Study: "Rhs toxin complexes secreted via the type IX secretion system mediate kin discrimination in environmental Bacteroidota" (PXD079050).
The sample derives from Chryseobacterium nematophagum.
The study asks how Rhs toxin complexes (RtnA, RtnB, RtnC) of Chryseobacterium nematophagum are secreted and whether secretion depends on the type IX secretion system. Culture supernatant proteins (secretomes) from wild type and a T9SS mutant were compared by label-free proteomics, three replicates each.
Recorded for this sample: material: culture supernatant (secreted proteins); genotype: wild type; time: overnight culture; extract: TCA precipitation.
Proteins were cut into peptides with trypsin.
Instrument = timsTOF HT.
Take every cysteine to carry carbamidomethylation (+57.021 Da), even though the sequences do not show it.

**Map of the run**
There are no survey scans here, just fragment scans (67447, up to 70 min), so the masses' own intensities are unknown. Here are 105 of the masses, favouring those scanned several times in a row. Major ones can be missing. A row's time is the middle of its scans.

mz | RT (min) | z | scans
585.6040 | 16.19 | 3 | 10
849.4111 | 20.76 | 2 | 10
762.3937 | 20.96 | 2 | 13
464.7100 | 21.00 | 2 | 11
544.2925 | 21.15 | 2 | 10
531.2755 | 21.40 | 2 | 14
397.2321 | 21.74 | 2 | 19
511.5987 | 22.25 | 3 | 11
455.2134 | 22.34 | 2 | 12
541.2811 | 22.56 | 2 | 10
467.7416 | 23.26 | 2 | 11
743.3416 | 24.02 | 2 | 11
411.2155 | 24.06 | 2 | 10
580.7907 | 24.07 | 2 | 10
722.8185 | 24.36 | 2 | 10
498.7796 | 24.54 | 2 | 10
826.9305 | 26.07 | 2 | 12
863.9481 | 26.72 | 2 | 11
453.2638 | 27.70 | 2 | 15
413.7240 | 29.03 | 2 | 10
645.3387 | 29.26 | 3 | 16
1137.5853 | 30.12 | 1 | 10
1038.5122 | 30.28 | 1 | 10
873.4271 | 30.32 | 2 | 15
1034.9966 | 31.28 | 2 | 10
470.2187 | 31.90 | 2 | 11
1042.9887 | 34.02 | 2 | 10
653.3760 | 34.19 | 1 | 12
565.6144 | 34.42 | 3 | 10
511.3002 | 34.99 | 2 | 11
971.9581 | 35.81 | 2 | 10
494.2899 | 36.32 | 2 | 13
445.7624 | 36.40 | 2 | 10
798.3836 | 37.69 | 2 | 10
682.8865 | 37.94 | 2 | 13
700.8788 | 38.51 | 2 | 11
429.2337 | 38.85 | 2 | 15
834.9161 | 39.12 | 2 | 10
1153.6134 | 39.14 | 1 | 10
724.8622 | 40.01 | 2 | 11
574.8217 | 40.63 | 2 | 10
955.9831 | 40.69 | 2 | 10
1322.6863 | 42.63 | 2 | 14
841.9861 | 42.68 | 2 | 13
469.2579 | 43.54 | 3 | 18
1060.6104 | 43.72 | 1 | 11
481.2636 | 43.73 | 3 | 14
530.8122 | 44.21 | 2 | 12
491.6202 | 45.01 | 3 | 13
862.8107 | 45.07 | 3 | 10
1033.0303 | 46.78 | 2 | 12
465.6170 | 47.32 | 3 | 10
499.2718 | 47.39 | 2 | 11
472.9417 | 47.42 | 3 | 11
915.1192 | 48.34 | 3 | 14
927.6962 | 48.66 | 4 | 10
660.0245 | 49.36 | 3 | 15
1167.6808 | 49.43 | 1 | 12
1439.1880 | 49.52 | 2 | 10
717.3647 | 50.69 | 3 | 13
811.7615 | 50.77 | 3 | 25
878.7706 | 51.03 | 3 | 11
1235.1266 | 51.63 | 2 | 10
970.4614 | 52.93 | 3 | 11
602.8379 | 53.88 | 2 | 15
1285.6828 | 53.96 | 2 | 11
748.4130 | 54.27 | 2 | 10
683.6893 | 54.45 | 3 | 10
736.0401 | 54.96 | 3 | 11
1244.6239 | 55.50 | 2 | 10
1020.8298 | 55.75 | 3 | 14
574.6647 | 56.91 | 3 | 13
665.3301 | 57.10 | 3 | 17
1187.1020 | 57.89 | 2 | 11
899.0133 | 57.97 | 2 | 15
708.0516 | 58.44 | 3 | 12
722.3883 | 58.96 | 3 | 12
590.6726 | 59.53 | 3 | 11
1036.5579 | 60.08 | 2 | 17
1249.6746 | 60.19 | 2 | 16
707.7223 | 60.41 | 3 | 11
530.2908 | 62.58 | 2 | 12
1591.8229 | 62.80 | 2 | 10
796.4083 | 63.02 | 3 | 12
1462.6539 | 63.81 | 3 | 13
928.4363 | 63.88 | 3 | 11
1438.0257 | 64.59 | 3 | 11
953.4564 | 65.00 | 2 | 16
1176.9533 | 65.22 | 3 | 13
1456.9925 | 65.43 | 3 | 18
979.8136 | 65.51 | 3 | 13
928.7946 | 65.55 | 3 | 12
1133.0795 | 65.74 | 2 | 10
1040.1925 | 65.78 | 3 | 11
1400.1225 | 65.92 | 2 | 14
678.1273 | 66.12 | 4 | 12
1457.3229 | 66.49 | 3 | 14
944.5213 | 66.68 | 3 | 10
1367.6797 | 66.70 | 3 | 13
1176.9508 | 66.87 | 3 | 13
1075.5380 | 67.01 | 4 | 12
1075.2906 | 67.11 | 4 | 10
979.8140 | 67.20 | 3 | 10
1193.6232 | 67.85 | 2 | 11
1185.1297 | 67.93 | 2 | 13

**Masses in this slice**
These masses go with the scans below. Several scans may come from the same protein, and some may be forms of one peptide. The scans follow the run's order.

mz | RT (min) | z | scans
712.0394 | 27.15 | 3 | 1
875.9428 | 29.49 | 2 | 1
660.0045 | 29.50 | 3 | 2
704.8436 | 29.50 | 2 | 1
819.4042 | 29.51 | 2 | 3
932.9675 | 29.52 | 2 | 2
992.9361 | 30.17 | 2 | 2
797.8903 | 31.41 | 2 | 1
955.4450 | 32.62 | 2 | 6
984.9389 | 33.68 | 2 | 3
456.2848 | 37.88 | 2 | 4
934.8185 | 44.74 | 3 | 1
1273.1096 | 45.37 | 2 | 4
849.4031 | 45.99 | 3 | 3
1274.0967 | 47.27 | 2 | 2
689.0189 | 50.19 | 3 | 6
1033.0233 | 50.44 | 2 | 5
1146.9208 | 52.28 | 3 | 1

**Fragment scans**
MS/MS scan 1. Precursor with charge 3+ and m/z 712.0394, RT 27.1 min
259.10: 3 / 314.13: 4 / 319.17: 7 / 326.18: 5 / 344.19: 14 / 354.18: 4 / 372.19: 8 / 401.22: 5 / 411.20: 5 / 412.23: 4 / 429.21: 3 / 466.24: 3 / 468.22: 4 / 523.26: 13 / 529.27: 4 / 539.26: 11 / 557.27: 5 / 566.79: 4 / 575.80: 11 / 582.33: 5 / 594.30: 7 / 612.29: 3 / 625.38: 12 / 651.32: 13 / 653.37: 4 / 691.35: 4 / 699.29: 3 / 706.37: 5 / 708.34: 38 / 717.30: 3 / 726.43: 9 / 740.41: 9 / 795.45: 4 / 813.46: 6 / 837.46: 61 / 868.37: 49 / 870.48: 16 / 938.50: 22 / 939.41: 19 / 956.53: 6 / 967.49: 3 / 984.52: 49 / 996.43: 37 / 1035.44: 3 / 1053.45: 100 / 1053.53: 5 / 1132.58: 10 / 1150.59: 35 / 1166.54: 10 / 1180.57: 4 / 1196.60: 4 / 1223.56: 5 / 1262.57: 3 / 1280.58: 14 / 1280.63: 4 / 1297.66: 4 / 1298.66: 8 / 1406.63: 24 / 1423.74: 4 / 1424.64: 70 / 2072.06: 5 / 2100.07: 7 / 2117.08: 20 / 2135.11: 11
Matched peaks: 837.46 y9+ | 984.52 b10+ | 1150.59 y12+ | 938.50 y10+ | 870.48 b9+ | 625.38 b6+ | 575.80 y12++ | 1132.58 y12-H2O+ | 740.41 y8+ | 726.43 b7+ | 956.53 a10+ | 813.46 b8+ | 1053.53 y11+ | 706.37 precursor-NH3+++ | 582.33 y6+ | 1196.60 b12+ | 566.79 y12-H2O++ | 653.37 y7+ | 1280.63 b13-NH3+ | 412.23 y4+ | 1297.66 b13+ | 795.45 b8-H2O+ | 314.13 internal PDT | 967.49 b10-NH3+ | 259.10 internal SGN
Best hit: RLNLGATSGNPDTPSAGIHGAK
Confidence: high, 99%
Source protein: Uncharacterized protein (D1632_15980, A0A3M7L8X8)

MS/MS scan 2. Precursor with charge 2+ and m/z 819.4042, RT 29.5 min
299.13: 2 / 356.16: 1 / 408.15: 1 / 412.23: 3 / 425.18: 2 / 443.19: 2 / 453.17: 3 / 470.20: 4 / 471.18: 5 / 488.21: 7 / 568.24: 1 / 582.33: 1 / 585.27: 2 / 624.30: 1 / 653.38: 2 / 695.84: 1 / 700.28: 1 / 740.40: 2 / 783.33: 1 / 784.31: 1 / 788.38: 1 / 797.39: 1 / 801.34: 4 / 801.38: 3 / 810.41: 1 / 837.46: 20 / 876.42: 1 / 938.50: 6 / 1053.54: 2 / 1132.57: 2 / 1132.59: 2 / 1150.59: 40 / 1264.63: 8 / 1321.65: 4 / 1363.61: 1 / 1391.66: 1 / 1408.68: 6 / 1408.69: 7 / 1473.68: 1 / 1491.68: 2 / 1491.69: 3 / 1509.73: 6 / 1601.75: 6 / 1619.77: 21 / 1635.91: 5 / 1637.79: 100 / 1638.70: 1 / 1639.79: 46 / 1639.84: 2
Against scan 1, this peptide measures about 496.30 Da lighter. Recurring here: that scan's y4+, y6+, y7+, y8+, y9+, y10+, y11+ and y12+. Moved by the same mass: that scan's b10+ to 488.21 (b6+ here), b13+ to 801.34 (b9+ here).
Matched peaks: 1637.79 precursor+ | 1150.59 y12+ | 837.46 y9+ | 1264.63 y13+ | 488.21 b6+ | 938.50 y10+ | 1509.73 y16+ | 1408.68 y15+ | 471.18 b6-NH3+ | 801.34 b9+ | 1321.65 y14+ | 470.20 b6-H2O+ | 412.23 y4+ | 299.13 b4-H2O+ | 1053.54 y11+ | 740.40 y8+ | 653.38 y7+ | 1132.57 y12-H2O+ | 585.27 b7+ | 1491.68 b17+ | 582.33 y6+ | 783.33 b9-H2O+ | 784.31 b9-NH3+ | 1391.66 y15-NH3+ | 1363.61 b15+ | 624.30 y13-NH3++ | 568.24 b7-NH3+ | 700.28 b8+ | 1473.68 b17-H2O+ | 356.16 b5-H2O+ | 695.84 y15-H2O++
Best hit: GATSGNPDTPSAGIHGAK
Confidence: high, 99%
Source protein: Uncharacterized protein (D1632_15980, A0A3M7L8X8)

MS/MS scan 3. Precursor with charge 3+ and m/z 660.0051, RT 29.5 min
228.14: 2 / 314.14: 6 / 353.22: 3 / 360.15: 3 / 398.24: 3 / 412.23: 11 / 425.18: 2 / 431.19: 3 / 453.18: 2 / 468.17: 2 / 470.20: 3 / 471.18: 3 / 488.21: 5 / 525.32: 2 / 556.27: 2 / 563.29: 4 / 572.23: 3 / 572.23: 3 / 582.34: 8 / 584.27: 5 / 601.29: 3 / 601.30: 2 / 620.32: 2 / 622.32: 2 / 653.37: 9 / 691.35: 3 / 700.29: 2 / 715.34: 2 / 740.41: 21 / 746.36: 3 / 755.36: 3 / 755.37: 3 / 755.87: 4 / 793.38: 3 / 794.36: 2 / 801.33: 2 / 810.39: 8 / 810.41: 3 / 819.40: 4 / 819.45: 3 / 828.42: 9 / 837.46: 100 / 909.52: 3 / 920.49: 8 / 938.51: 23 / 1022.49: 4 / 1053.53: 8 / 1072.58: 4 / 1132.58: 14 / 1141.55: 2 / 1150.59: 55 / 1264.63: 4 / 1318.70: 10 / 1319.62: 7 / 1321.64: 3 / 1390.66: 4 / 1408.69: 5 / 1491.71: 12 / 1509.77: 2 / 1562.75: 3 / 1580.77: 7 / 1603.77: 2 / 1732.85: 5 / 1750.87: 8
Against scan 1, the neutral mass is about 156.10 Da lighter. Recurring here: scan 1's y4+, y6+, y7+, y8+, y9+, y10+, y11+ and y12+. Shifted by that mass: that scan's b10+ to 828.42 (b9+ here), b13+ to 1141.55 (b12+ here).
Matched peaks: 837.46 y9+ | 1150.59 y12+ | 938.51 y10+ | 740.41 y8+ | 1132.58 y12-H2O+ | 1491.71 y16-H2O+ | 412.23 y4+ | 653.37 y7+ | 828.42 b9+ | 920.49 y10-H2O+ | 582.34 y6+ | 1750.87 y19+ | 1053.53 y11+ | 810.39 y18-H2O++ | 1580.77 y17+ | 314.14 internal PDT | 1408.69 y15+ | 1732.85 y19-H2O+ | 755.87 y16++ isotope | 819.40 y18++ | 1264.63 y13+ | 563.29 internal PSAGIH | 1022.49 b11-H2O+ | 1390.66 y15-H2O+ | 819.45 y9-H2O+ | 810.41 b9-H2O+ | 1562.75 y17-H2O+ | 398.24 b4+ | 755.36 y16++ | 746.36 y16-H2O++ | 360.15 internal TSGN | 1321.64 y14+ | 1141.55 b12+ | 228.14 b2+ | 525.32 y5+
Best hit: LNLGATSGNPDTPSAGIHGAK
Confidence: high, 99%
Source protein: Uncharacterized protein (D1632_15980, A0A3M7L8X8)

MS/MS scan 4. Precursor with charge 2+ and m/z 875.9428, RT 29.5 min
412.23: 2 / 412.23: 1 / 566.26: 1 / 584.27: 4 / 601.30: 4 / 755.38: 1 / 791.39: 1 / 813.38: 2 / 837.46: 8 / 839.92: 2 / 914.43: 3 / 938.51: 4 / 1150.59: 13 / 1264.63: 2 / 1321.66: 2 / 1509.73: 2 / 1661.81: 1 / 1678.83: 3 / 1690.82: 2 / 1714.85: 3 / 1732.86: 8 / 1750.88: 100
Against scan 2, this peptide measures about 113.08 Da heavier. The peaks in common include that scan's y4+, y9+, y10+, y12+, y13+, y14+ and y16+. Moved by the same mass: scan 2's b6+ to 601.30 (b7+ here), b9+ to 914.43 (b10+ here).
Matched peaks: 1750.88 precursor+ | 1150.59 y12+ | 837.46 y9+ | 601.30 b7+ | 584.27 b7-NH3+ | 938.51 y10+ | 914.43 b10+ | 1264.63 y13+ | 1509.73 y16+ | 1321.66 y14+ | 412.23 y4+ | 813.38 b9+ | 755.38 y16++
Best hit: LGATSGNPDTPSAGIHGAK
Confidence: fairly high, 90%
Source protein: Uncharacterized protein (D1632_15980, A0A3M7L8X8)

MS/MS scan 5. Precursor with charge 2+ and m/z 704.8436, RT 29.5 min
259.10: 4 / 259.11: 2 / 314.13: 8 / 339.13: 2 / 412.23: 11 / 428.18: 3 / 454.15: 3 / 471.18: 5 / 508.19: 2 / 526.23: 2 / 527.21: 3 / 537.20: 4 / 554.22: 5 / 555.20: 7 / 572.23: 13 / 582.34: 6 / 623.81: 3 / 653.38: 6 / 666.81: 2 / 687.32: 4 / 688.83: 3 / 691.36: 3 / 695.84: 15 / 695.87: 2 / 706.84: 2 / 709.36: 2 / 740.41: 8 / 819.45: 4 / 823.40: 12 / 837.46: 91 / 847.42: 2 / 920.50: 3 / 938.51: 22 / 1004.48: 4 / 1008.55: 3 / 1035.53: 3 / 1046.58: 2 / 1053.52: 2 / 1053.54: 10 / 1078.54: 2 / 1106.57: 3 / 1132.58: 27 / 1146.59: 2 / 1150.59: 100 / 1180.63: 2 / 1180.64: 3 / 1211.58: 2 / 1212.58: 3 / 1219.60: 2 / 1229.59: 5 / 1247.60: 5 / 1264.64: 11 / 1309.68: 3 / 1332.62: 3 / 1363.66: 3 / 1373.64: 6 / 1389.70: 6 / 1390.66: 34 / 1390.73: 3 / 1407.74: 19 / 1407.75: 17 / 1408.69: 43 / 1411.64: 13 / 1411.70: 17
Compared with scan 2, the neutral mass is about 229.12 Da lighter. The peaks in common include that scan's y6+, y7+, y8+, y9+, y10+, y11+, y12+ and y13+.
Matched peaks: 1150.59 y12+ | 837.46 y9+ | 1408.69 precursor+ | 1132.58 y12-H2O+ | 938.51 y10+ | 695.84 precursor-H2O++ | 572.23 b6+ | 1264.64 y13+ | 412.23 y4+ | 1053.54 y11+ | 314.13 internal PDT | 740.41 y8+ | 555.20 b6-NH3+ | 653.38 y7+ | 582.34 y6+ | 554.22 b6-H2O+ | 471.18 b5+ | 1247.60 y13-NH3+ | 819.45 y9-H2O+ | 259.10 b3+ | 623.81 y13-H2O++ | 428.18 internal NPDT | 1035.53 y11-H2O+ | 920.50 y10-H2O+ | 454.15 b5-NH3+ | 339.13 b4-NH3+
Best hit: SGNPDTPSAGIHGAK
Confidence: high, 99%
Source protein: Uncharacterized protein (D1632_15980, A0A3M7L8X8)

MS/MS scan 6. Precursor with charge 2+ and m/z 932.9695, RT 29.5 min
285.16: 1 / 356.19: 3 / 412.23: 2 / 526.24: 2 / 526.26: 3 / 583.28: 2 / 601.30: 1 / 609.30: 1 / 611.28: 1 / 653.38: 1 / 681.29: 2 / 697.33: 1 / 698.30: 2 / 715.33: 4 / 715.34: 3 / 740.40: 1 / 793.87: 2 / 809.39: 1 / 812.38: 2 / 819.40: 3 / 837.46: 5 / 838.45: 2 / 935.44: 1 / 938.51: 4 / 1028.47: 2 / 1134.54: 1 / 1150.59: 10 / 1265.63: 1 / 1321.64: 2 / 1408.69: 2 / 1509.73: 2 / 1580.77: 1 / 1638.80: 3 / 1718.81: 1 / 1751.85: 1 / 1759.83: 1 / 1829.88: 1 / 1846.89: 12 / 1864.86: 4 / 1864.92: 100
Against scan 3, the neutral mass is about 113.07 Da lighter. Shared peaks include that scan's y8+, y9+, y10+, y12+, y14+, y15+, y17+ and y18++. Shifted by that mass: that scan's b9+ to 715.34 (b8+ here), b12+ to 1028.47 (b11+ here).
Matched peaks: 1864.92 precursor+ | 1150.59 y12+ | 837.46 y9+ | 938.51 y10+ | 526.26 b6-H2O+ | 356.19 b4+ | 715.34 b8+ | 819.40 y18++ | 1321.64 y14+ | 412.23 y4+ | 1509.73 y16+ | 698.30 b8-NH3+ | 1408.69 y15+ | 583.28 b7-H2O+ | 1028.47 b11+ | 653.38 y7+ | 697.33 b8-H2O+ | 601.30 b7+ | 1718.81 b19+ | 285.16 b3+ | 740.40 y8+ | 1580.77 y17+
Best hit: NLGATSGNPDTPSAGIHGAK
Confidence: high, 99%
Source protein: Uncharacterized protein (D1632_15980, A0A3M7L8X8)

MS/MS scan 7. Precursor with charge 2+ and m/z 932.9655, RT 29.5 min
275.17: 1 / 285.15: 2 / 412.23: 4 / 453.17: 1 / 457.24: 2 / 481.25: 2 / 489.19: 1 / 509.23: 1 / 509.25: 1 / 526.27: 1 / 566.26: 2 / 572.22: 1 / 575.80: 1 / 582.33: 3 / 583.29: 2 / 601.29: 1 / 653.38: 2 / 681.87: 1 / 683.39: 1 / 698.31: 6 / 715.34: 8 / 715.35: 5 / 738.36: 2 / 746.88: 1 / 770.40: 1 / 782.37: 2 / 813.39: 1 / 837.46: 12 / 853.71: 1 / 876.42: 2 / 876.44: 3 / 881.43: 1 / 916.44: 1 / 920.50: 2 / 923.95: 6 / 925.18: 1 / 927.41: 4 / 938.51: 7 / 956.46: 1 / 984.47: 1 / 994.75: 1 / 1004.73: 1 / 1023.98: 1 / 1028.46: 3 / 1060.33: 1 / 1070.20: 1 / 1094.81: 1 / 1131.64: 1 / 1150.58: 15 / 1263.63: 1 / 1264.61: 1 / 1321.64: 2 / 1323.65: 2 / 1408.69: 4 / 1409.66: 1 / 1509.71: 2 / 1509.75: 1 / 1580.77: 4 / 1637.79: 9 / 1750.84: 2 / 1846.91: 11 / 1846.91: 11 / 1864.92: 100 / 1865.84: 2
Same precursor as scan 6 and at about the same time. The peaks in common include scan 6's y7+, y9+, y10+, y12+, y14+, y15+, y16+ and y17+.
Matched peaks: 1864.92 precursor+ | 1150.58 y12+ | 837.46 y9+ | 1637.79 y18+ | 715.34 b8+ | 938.51 y10+ | 923.95 precursor-H2O++ | 698.31 b8-NH3+ | 1580.77 y17+ | 1408.69 y15+ | 412.23 y4+ | 927.41 b10+ | 1028.46 b11+ | 582.33 y6+ | 457.24 b5+ | 583.29 b7-H2O+ | 653.38 y7+ | 1750.84 y19+ | 920.50 y10-H2O+ | 782.37 y17-NH3++ | 1321.64 y14+ | 575.80 y12++ | 275.17 y3+ | 1264.61 y13+ | 1509.75 y16+ | 601.29 b7+ | 526.27 b6-H2O+
Best hit: NLGATSGNPDTPSAGIHGAK
Confidence: high, 99%
Source protein: Uncharacterized protein (D1632_15980, A0A3M7L8X8)

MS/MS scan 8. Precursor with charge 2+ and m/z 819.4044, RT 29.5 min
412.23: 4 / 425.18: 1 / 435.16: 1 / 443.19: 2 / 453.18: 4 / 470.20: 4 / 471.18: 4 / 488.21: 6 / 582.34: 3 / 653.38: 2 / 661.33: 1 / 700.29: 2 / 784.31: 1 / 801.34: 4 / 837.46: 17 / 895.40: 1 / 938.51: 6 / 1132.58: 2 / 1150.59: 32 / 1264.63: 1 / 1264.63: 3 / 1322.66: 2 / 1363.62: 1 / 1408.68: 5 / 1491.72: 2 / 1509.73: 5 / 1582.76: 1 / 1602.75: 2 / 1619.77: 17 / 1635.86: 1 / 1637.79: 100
The same precursor as scan 2 and at about the same time. Shared peaks include that scan's y6+, y7+, y9+, y10+, y12+, y13+, y15+ and y16+.
Matched peaks: 1637.79 precursor+ | 1150.59 y12+ | 837.46 y9+ | 488.21 b6+ | 938.51 y10+ | 1509.73 y16+ | 1408.68 y15+ | 471.18 b6-NH3+ | 801.34 b9+ | 470.20 b6-H2O+ | 412.23 y4+ | 582.34 y6+ | 1132.58 y12-H2O+ | 700.29 b8+ | 653.38 y7+ | 1491.72 y16-H2O+ | 784.31 b9-NH3+ | 661.33 y14++ | 1363.62 b15+ | 1264.63 y13+
Best hit: GATSGNPDTPSAGIHGAK
Confidence: high, 99%
Source protein: Uncharacterized protein (D1632_15980, A0A3M7L8X8)

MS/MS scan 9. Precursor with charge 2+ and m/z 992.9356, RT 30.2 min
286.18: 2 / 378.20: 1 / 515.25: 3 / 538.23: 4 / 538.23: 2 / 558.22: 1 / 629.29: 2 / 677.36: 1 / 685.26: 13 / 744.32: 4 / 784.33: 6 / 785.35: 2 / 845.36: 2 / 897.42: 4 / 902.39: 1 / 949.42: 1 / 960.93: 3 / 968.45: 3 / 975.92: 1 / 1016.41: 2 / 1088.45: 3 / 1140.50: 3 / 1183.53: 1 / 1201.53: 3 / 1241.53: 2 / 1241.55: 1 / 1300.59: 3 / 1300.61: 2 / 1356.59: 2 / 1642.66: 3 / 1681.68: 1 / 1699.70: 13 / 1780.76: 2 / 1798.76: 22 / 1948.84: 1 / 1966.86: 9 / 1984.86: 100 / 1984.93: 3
Matched peaks: 1984.86 precursor+ | 1798.76 y19+ | 1699.70 y18+ | 685.26 y6+ | 784.33 y7+ | 744.32 b9+ | 897.42 y8+ | 1642.66 y17+ | 1140.50 y11+ | 1201.53 b14+ | 968.45 y9+ | 1088.45 b13+ | 960.93 precursor-CH4SO++ | 515.25 b6+ | 845.36 b10+ | 629.29 b8+ | 538.23 y5+ | 1356.59 y13+ | 1780.76 y19-H2O+ | 1300.61 b15+ | 286.18 b3+ | 1241.55 y12+ | 1681.68 y18-H2O+ | 1183.53 b14-H2O+ | 378.20 y4+ | 902.39 b11+ | 949.42 y20++
Best hit: SVVGGDGGDTGDALVM(ox)CGSSK
Confidence: high, 99%
Source protein: Uncharacterized protein (D1632_15980, A0A3M7L8X8)

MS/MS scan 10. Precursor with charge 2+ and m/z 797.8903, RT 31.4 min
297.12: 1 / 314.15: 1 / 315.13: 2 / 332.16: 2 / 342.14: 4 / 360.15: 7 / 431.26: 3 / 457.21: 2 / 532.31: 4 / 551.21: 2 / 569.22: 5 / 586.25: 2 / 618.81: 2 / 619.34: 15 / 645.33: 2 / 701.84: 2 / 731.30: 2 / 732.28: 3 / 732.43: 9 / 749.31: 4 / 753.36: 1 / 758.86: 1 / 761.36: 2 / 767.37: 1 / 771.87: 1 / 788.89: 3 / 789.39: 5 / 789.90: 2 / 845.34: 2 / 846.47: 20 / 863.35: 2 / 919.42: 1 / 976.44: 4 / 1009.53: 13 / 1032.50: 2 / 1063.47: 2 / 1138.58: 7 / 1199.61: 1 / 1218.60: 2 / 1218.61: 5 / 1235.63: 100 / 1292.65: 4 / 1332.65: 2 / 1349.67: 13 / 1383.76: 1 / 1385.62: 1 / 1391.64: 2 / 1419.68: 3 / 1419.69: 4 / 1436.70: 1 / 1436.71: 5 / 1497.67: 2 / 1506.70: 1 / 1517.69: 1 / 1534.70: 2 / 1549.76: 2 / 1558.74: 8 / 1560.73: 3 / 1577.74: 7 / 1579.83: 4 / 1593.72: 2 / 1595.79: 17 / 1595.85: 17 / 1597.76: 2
Matched peaks: 1235.63 y11+ | 846.47 y8+ | 619.34 y6+ | 1349.67 y12+ | 1009.53 y9+ | 732.43 y7+ | 360.15 b4+ | 1138.58 y10+ | 789.39 precursor-NH3++ | 569.22 b6-NH3+ | 532.31 y5+ | 342.14 b4-H2O+ | 749.31 b7+ | 976.44 b9+ | 431.26 y4+ | 1419.68 y13-NH3+ | 788.89 precursor-H2O++ | 732.28 b7-NH3+ | 863.35 b8+ | 731.30 b7-H2O+ | 586.25 b6+ | 332.16 a4+ | 1391.64 b13+ | 845.34 b8-H2O+ | 1218.60 y11-NH3+ | 457.21 b5+ | 1332.65 y12-NH3+ | 1063.47 b10+ | 753.36 y14-H2O++ | 1436.70 y13+ | 1506.70 y14-NH3+
Best hit: ASSNPEYNLSTNIGK
Confidence: high, 99%
Source protein: Uncharacterized protein (D1632_15980, A0A3M7L8X8)

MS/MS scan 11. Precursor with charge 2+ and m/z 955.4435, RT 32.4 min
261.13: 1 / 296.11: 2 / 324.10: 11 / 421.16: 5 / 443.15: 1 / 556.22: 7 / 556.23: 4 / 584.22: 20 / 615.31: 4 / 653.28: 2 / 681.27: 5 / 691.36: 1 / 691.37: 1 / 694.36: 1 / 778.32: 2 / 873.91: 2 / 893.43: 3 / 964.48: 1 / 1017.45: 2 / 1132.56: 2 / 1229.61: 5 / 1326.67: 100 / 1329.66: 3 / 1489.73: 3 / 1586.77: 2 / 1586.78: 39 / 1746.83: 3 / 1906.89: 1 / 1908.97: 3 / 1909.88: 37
Matched peaks: 1326.67 y14+ | 1586.78 y16+ | 1909.88 precursor+ | 584.22 b4+ | 324.10 b2+ | 556.22 a4+ | 1229.61 y13+ | 681.27 b5+ | 421.16 b3+ | 615.31 y13++ | 893.43 y9+ | 1746.83 y17+ | 1489.73 y15+ | 873.91 y17++ | 778.32 b6+ | 1132.56 y12+ | 1017.45 b9+ | 653.28 a5+ | 296.11 a2+ | 691.37 y7+ | 964.48 y10+
Best hit: YCPYPPPAASDTGSLSAR
Confidence: high, 99%
Source protein: Uncharacterized protein (D1632_15980, A0A3M7L8X8)

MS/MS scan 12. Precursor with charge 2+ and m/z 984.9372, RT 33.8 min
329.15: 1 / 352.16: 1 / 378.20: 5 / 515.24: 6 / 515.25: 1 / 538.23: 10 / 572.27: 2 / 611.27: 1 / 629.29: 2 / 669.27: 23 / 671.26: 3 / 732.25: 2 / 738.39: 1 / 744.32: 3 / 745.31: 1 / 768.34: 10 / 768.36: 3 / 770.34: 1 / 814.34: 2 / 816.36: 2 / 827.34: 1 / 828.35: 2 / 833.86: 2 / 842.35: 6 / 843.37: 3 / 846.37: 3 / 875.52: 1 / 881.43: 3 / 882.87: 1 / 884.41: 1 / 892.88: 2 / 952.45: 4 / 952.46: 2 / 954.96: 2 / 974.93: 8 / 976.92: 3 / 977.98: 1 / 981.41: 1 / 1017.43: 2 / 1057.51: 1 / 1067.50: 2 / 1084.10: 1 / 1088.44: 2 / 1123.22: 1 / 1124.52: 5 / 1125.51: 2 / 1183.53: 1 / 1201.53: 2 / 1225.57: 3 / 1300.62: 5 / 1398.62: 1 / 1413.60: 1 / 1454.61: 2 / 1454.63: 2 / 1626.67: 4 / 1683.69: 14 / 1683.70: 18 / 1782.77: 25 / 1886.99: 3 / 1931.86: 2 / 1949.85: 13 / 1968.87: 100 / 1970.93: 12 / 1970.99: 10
Against scan 9, this peptide measures about 16.00 Da lighter. Shared peaks include that scan's b6+, b8+, b9+, b13+, b14+, b15+, y4+ and y5+. Moved by the same mass: that scan's y6+ to 669.27, y7+ to 768.34, y8+ to 881.43, y9+ to 952.46, y11+ to 1124.52.
Matched peaks: 1968.87 precursor+ | 1782.77 y19+ | 669.27 y6+ | 1683.69 y18+ | 538.23 y5+ | 768.34 y7+ | 842.35 y18++ | 515.24 b6+ | 378.20 y4+ | 1300.62 b15+ | 1124.52 y11+ | 1626.67 y17+ | 1225.57 y12+ | 744.32 b9+ | 881.43 y8+ | 1201.53 b14+ | 1088.44 b13+ | 1067.50 y10+ | 572.27 b7+ | 952.46 y9+ | 1017.43 b12+ | 629.29 b8+ | 1454.63 y15+ | 882.87 y19-H2O++ | 1183.53 b14-H2O+ | 827.34 b10-H2O+ | 611.27 b8-H2O+ | 329.15 internal VGGD
Best hit: SVVGGDGGDTGDALVMCGSSK
Confidence: high, 99%
Source protein: Uncharacterized protein (D1632_15980, A0A3M7L8X8)

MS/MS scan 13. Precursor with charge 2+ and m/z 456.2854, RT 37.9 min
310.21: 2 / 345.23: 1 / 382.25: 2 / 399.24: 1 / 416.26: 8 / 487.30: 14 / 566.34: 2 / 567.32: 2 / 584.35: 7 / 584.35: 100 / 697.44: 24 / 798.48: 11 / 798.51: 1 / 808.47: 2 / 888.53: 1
Matched peaks: 584.35 y6+ | 697.44 y7+ | 487.30 y5+ | 798.48 y8+ | 416.26 y4+ | 567.32 y6-NH3+ | 310.21 b3-H2O+ | 399.24 y4-NH3+
Best hit: LTLPAAGLR
Confidence: high, 99%
Source protein: Uncharacterized protein (D1632_15980, A0A3M7L8X8)

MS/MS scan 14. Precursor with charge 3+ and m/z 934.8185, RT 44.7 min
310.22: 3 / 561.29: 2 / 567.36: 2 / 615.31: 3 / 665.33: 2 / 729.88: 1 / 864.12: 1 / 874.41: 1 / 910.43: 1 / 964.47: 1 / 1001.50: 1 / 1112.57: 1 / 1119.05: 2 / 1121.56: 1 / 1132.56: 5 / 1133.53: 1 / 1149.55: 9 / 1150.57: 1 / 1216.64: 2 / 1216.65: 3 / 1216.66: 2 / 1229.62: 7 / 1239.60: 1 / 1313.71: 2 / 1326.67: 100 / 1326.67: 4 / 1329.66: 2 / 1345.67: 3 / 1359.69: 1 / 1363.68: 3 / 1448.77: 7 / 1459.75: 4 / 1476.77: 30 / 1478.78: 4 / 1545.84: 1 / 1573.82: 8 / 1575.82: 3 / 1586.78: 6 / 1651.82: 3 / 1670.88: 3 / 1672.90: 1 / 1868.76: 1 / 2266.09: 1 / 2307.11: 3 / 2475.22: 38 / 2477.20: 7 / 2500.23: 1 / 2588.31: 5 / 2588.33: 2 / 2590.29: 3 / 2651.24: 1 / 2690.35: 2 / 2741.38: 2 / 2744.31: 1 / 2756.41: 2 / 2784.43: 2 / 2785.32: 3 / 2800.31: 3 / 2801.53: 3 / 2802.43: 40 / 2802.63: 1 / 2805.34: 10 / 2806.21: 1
Against scan 11, the neutral mass is about 892.56 Da heavier. Recurring here: scan 11's y10+, y12+, y13+, y13++, y14+ and y16+. Moved by the same mass: that scan's b2+ to 1216.65 (b11+ here), b3+ to 1313.71 (b12+ here), b4+ to 1476.77 (b13+ here), b5+ to 1573.82 (b14+ here), b6+ to 1670.88 (b15+ here).
Matched peaks: 1326.67 y14+ | 2802.43 precursor+ | 2475.22 y24+ | 1476.77 b13+ | 1573.82 b14+ | 1229.62 y13+ | 1448.77 a13+ | 1586.78 y16+ | 1132.56 y12+ | 2588.31 y25+ | 1459.75 b13-NH3+ | 1670.88 b15+ | 615.31 y13++ | 1216.65 b11+ | 2307.11 y22+ | 310.22 b3-H2O+ | 1313.71 b12+ | 964.47 y10+ | 1545.84 a14+ | 729.88 b13-H2O++
Best hit: LTLPAAGLRYCPYPPPAASDTGSLSAR
Confidence: fairly high, 90%
Source protein: Uncharacterized protein (D1632_15980, A0A3M7L8X8)

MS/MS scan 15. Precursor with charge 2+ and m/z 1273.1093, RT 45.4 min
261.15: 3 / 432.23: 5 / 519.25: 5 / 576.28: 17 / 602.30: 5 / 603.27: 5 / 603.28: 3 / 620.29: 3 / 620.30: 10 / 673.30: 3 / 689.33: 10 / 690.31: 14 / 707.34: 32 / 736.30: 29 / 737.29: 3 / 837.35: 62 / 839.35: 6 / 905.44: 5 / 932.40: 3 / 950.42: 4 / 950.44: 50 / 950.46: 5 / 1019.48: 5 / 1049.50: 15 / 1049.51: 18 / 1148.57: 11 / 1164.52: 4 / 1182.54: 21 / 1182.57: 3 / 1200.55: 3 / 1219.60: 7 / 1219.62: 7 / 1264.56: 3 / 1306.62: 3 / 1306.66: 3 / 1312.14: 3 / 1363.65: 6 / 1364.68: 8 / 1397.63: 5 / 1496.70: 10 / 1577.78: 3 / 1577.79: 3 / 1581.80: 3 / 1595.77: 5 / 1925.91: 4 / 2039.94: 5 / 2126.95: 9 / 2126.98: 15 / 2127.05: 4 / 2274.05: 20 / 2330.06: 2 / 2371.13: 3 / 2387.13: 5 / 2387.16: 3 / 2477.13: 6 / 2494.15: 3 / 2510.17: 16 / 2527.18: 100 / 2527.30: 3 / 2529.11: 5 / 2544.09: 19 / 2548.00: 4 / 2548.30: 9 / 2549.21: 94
Matched peaks: 837.35 y8+ | 950.44 y9+ | 707.34 b7+ | 736.30 y7+ | 1182.54 b11+ | 2274.05 y22+ | 576.28 y6+ | 2126.98 y21+ | 1049.50 y10+ | 690.31 b7-NH3+ | 1148.57 y11+ | 1496.70 b15+ | 689.33 b7-H2O+ | 620.30 b6+ | 1219.60 y12+ | 1363.65 y14+ | 1019.48 b10+ | 432.23 y4+ | 519.25 y5+ | 905.44 b9+ | 1595.77 b16+ | 2039.94 y20+ | 1397.63 b14+ | 602.30 b6-H2O+ | 2387.13 y23+ | 1925.91 y19+ | 603.28 b6-NH3+ | 261.15 y2+ | 1306.66 y13+
Best hit: TGLFSNSPTNYGSAVVLTCGSNGNK
Confidence: high, 99%
Source protein: Uncharacterized protein (D1632_15980, A0A3M7L8X8)

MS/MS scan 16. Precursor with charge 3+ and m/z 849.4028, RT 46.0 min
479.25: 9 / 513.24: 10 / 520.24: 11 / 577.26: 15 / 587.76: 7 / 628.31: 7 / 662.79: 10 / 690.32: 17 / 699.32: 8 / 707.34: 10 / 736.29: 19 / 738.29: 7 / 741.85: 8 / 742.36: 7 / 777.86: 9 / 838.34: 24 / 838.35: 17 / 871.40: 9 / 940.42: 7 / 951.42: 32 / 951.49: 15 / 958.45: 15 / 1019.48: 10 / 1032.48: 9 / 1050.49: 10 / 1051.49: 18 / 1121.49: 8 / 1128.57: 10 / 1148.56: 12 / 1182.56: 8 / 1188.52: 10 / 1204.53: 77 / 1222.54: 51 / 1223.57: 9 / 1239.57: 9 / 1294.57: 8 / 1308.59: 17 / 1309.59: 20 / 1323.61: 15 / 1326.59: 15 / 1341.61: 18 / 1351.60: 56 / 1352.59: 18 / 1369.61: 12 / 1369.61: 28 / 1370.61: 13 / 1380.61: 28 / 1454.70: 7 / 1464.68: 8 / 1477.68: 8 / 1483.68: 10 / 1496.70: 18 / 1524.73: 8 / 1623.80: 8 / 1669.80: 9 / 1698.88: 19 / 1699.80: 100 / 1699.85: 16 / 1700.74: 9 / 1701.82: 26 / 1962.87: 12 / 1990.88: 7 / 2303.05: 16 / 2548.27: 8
Relative to scan 15, the neutral mass is about 0.98 Da heavier. Recurring here: scan 15's b7+, b10+, b11+ and b15+. Moved by the same mass: that scan's y5+ to 520.24, y6+ to 577.26, y8+ to 838.34, y9+ to 951.42, y10+ to 1050.49.
Matched peaks: 1222.54 b12-NH3+ | 951.42 y9+ | 1380.61 b14-NH3+ | 838.34 y8+ | 1309.59 b13-NH3+ | 1496.70 b15+ | 690.32 b7-NH3+ | 1308.59 b13-H2O+ | 577.26 y6+ | 1326.59 b13+ | 520.24 y5+ | 707.34 b7+ | 1050.49 y10+ | 1019.48 b10+ | 1032.48 y10-H2O+ | 1239.57 b12+ | 1182.56 b11+
Best hit: TGLFSNSPTNYGSAVVLTCGSN(deam)GNK
Confidence: medium, 70%
Could also be: TGLFSNSPTNYGSAVVLTCGSNGN(deam)K, very low, 10%
Source protein: Uncharacterized protein (D1632_15980, A0A3M7L8X8), if the peptide is right

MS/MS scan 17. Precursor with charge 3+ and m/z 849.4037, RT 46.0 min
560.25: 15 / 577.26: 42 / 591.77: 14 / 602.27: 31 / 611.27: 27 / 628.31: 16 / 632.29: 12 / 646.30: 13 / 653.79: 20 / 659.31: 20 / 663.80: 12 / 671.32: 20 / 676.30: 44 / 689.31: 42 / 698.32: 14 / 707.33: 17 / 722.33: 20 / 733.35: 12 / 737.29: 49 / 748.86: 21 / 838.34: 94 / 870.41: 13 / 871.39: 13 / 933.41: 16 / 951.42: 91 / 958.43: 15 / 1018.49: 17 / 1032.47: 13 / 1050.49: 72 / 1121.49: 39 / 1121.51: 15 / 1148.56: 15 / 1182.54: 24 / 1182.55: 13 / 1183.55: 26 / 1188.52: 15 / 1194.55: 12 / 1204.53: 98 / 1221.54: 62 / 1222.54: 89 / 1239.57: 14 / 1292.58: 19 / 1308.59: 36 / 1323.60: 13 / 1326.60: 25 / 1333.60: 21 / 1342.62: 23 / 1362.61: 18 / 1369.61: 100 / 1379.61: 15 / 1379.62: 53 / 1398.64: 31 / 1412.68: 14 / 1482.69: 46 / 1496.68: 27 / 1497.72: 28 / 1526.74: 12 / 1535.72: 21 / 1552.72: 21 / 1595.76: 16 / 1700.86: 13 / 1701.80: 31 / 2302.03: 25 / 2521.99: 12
Relative to scan 15, this peptide measures about 0.99 Da heavier. Recurring here: that scan's b7+, b11+, b15+ and b16+. Moved by the same mass: that scan's y6+ to 577.26, y7+ to 737.29, y8+ to 838.34, y9+ to 951.42, y10+ to 1050.49.
Matched peaks: 838.34 y8+ | 951.42 y9+ | 1222.54 b12-NH3+ | 1050.49 y10+ | 1221.54 b12-H2O+ | 1379.62 b14-H2O+ | 737.29 y7+ | 577.26 y6+ | 689.31 b7-H2O+ | 1308.59 b13-H2O+ | 1496.68 b15+ | 1183.55 b11+ isotope | 1326.60 b13+ | 1182.54 b11+ | 707.33 b7+ | 1595.76 b16+ | 933.41 y9-H2O+ | 1239.57 b12+ | 1032.47 y10-H2O+ | 1194.55 y23++
Best hit: TGLFSNSPTNYGSAVVLTCGSN(deam)GNK
Confidence: medium, 70%
Could also be: TGLFSNSPTNYGSAVVLTCGSNGN(deam)K, very low, 15%
Source protein: Uncharacterized protein (D1632_15980, A0A3M7L8X8)

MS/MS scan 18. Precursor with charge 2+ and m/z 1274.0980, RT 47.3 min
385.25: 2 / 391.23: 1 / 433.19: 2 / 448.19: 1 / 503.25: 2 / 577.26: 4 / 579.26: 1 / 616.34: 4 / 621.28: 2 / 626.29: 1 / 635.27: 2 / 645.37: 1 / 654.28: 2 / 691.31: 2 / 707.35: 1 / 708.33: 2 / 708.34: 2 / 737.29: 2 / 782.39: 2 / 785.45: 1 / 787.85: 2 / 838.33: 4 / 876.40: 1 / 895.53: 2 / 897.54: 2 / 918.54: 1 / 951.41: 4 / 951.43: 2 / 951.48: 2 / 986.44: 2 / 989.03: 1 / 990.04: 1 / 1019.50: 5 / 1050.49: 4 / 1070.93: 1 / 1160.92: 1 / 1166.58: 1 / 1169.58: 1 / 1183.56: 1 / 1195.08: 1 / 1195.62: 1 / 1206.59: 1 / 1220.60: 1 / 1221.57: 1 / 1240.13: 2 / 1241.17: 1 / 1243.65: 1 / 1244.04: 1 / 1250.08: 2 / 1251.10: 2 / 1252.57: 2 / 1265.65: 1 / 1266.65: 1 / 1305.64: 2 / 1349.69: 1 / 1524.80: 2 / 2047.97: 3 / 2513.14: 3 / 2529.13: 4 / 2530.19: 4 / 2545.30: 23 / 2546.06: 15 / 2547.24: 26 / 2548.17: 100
Matched peaks: 1050.49 y10+ | 838.33 y8+ | 577.26 y6+ | 737.29 y7+ | 951.43 y9+ | 707.35 b7+ | 1220.60 y12+ | 1221.57 b12-H2O+
Best hit: TGLFSNSPTNYGSAVVLTCGSN(deam)GNK isolated at M+1
Confidence: low, 40%
Could also be: TGLFSN(deam)SPTNYGSAVVLTCGSN(deam)GNK, very low, 35%; TGLFSN(deam)SPTNYGSAVVLTCGSNGN(deam)K, very low, 10%
Source protein: Uncharacterized protein (D1632_15980, A0A3M7L8X8)

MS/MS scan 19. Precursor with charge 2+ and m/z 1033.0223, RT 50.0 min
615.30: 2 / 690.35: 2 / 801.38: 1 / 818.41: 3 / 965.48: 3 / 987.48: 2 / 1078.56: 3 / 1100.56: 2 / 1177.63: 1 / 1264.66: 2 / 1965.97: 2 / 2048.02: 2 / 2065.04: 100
Matched peaks: 2065.04 precursor+ | 965.48 y8+ | 1078.56 y9+ | 818.41 y7+ | 987.48 b9+ | 1264.66 y11+ | 1100.56 b10+ | 1965.97 y17+ | 690.35 y6+ | 615.30 b6+ | 801.38 b7+ | 1177.63 y10+
Best hit: VPTSTEWSVLFQNNTVSR
Confidence: fairly high, 90%
Source protein: Uncharacterized protein (D1632_15980, A0A3M7L8X8)

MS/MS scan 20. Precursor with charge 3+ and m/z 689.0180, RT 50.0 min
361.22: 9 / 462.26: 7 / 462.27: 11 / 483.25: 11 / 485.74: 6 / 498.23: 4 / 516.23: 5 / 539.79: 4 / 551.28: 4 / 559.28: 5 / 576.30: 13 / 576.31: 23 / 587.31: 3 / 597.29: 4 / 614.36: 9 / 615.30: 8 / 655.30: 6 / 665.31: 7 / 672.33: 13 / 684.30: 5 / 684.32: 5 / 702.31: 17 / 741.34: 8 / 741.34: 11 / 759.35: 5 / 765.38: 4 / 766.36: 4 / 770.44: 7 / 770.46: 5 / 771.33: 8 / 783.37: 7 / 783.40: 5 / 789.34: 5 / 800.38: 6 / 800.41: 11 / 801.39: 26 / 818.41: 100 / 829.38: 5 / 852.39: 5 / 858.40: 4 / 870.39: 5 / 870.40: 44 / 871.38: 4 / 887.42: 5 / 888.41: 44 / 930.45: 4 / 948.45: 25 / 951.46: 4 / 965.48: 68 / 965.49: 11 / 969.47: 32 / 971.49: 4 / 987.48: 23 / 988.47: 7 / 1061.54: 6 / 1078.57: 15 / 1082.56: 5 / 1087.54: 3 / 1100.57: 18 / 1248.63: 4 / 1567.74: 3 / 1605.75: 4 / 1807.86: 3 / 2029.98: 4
Same neutral mass as scan 19, at another charge and at about the same time. The peaks in common include that scan's b6+, b7+, b9+, b10+, y7+, y8+ and y9+.
Matched peaks: 818.41 y7+ | 965.48 y8+ | 870.40 b8-H2O+ | 888.41 b8+ | 969.47 b9-H2O+ | 801.39 b7+ | 948.45 y8-NH3+ | 576.31 y5+ | 987.48 b9+ | 1100.57 b10+ | 702.31 internal PTSTEW | 1078.57 y9+ | 483.25 y8++ | 800.41 y7-H2O+ | 361.22 y3+ | 615.30 b6+ | 462.26 y4+ | 783.37 b7-H2O+ | 1061.54 y9-NH3+ | 1082.56 b10-H2O+ | 516.23 internal PTSTE | 559.28 y5-NH3+ | 539.79 y9++ | 597.29 b6-H2O+
Best hit: VPTSTEWSVLFQNNTVSR
Confidence: high, 99%
Source protein: Uncharacterized protein (D1632_15980, A0A3M7L8X8)

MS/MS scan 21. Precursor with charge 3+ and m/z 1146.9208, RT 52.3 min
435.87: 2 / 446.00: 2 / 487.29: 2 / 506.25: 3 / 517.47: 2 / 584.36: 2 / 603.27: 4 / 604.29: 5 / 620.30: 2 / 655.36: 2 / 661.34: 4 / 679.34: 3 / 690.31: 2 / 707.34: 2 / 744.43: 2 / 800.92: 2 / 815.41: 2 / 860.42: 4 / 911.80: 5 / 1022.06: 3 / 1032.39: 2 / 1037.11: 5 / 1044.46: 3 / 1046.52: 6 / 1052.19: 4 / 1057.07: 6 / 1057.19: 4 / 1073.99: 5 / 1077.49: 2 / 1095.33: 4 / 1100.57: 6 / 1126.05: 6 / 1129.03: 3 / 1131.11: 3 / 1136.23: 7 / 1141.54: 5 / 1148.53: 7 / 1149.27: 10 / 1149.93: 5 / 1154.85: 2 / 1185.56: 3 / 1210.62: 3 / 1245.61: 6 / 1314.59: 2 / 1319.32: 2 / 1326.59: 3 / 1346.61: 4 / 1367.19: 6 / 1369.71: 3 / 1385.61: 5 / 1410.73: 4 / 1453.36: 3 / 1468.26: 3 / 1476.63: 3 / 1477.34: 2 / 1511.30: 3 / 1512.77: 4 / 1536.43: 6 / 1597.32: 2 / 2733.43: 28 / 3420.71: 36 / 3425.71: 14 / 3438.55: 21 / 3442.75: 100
Matched peaks: 1057.07 y21++ | 1100.57 y22++ | 603.27 b6-NH3+ | 679.34 a7+ | 1210.62 y24++ | 506.25 b5+ | 1326.59 b13+ | 487.29 y5+ | 584.36 y6+ | 690.31 b7-NH3+ | 620.30 b6+ | 707.34 b7+ | 815.41 y16++
Best hit: TGLFSNSPTNYGSAVVLTCGSN(deam)GNKLTLPAAGLR
Confidence: low, 60%
Could also be: TGLFSNSPTNYGSAVVLTCGSNGN(deam)KLTLPAAGLR, very low, 15%
Source protein: Uncharacterized protein (D1632_15980, A0A3M7L8X8), if the peptide is right

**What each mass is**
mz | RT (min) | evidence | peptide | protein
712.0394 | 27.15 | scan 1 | RLNLGATSGNPDTPSAGIHGAK | Uncharacterized protein (A0A3M7L8X8)
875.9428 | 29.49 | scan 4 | LGATSGNPDTPSAGIHGAK | Uncharacterized protein (A0A3M7L8X8)
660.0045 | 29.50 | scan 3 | LNLGATSGNPDTPSAGIHGAK | Uncharacterized protein (A0A3M7L8X8)
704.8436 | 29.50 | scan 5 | SGNPDTPSAGIHGAK | Uncharacterized protein (A0A3M7L8X8)
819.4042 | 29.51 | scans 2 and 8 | GATSGNPDTPSAGIHGAK | Uncharacterized protein (A0A3M7L8X8)
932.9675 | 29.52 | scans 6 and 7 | NLGATSGNPDTPSAGIHGAK | Uncharacterized protein (A0A3M7L8X8)
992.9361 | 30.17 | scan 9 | SVVGGDGGDTGDALVM(ox)CGSSK | Uncharacterized protein (A0A3M7L8X8)
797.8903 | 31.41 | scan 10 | ASSNPEYNLSTNIGK | Uncharacterized protein (A0A3M7L8X8)
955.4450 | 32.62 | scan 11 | YCPYPPPAASDTGSLSAR | Uncharacterized protein (A0A3M7L8X8)
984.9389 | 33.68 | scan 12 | SVVGGDGGDTGDALVMCGSSK | Uncharacterized protein (A0A3M7L8X8)
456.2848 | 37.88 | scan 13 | LTLPAAGLR | Uncharacterized protein (A0A3M7L8X8)
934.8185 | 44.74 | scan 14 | LTLPAAGLRYCPYPPPAASDTGSLSAR | Uncharacterized protein (A0A3M7L8X8)
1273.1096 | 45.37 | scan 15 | TGLFSNSPTNYGSAVVLTCGSNGNK | Uncharacterized protein (A0A3M7L8X8)
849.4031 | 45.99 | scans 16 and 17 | TGLFSNSPTNYGSAVVLTCGSN(deam)GNK (site uncertain) | Uncharacterized protein (A0A3M7L8X8)
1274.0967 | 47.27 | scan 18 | TGLFSNSPTNYGSAVVLTCGSN(deam)GNK isolated at M+1 (modification uncertain) | Uncharacterized protein (A0A3M7L8X8)
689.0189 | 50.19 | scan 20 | VPTSTEWSVLFQNNTVSR | Uncharacterized protein (A0A3M7L8X8)
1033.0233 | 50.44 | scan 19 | VPTSTEWSVLFQNNTVSR | Uncharacterized protein (A0A3M7L8X8)
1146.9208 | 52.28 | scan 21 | TGLFSNSPTNYGSAVVLTCGSN(deam)GNKLTLPAAGLR (uncertain) | Uncharacterized protein (A0A3M7L8X8), if the peptide is right

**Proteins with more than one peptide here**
- Scans 1, 2, 3, 4, 5, 6, 7, 8, 9, 10, 11, 12, 13, 14, 15, 17, 18, 19 and 20: 13 peptides of Uncharacterized protein (D1632_15980, A0A3M7L8X8). These scans cover residues 47-61, 457-477, 481-502 and 553-622 of its 670 residues. Scans 16 and 21 may belong here too.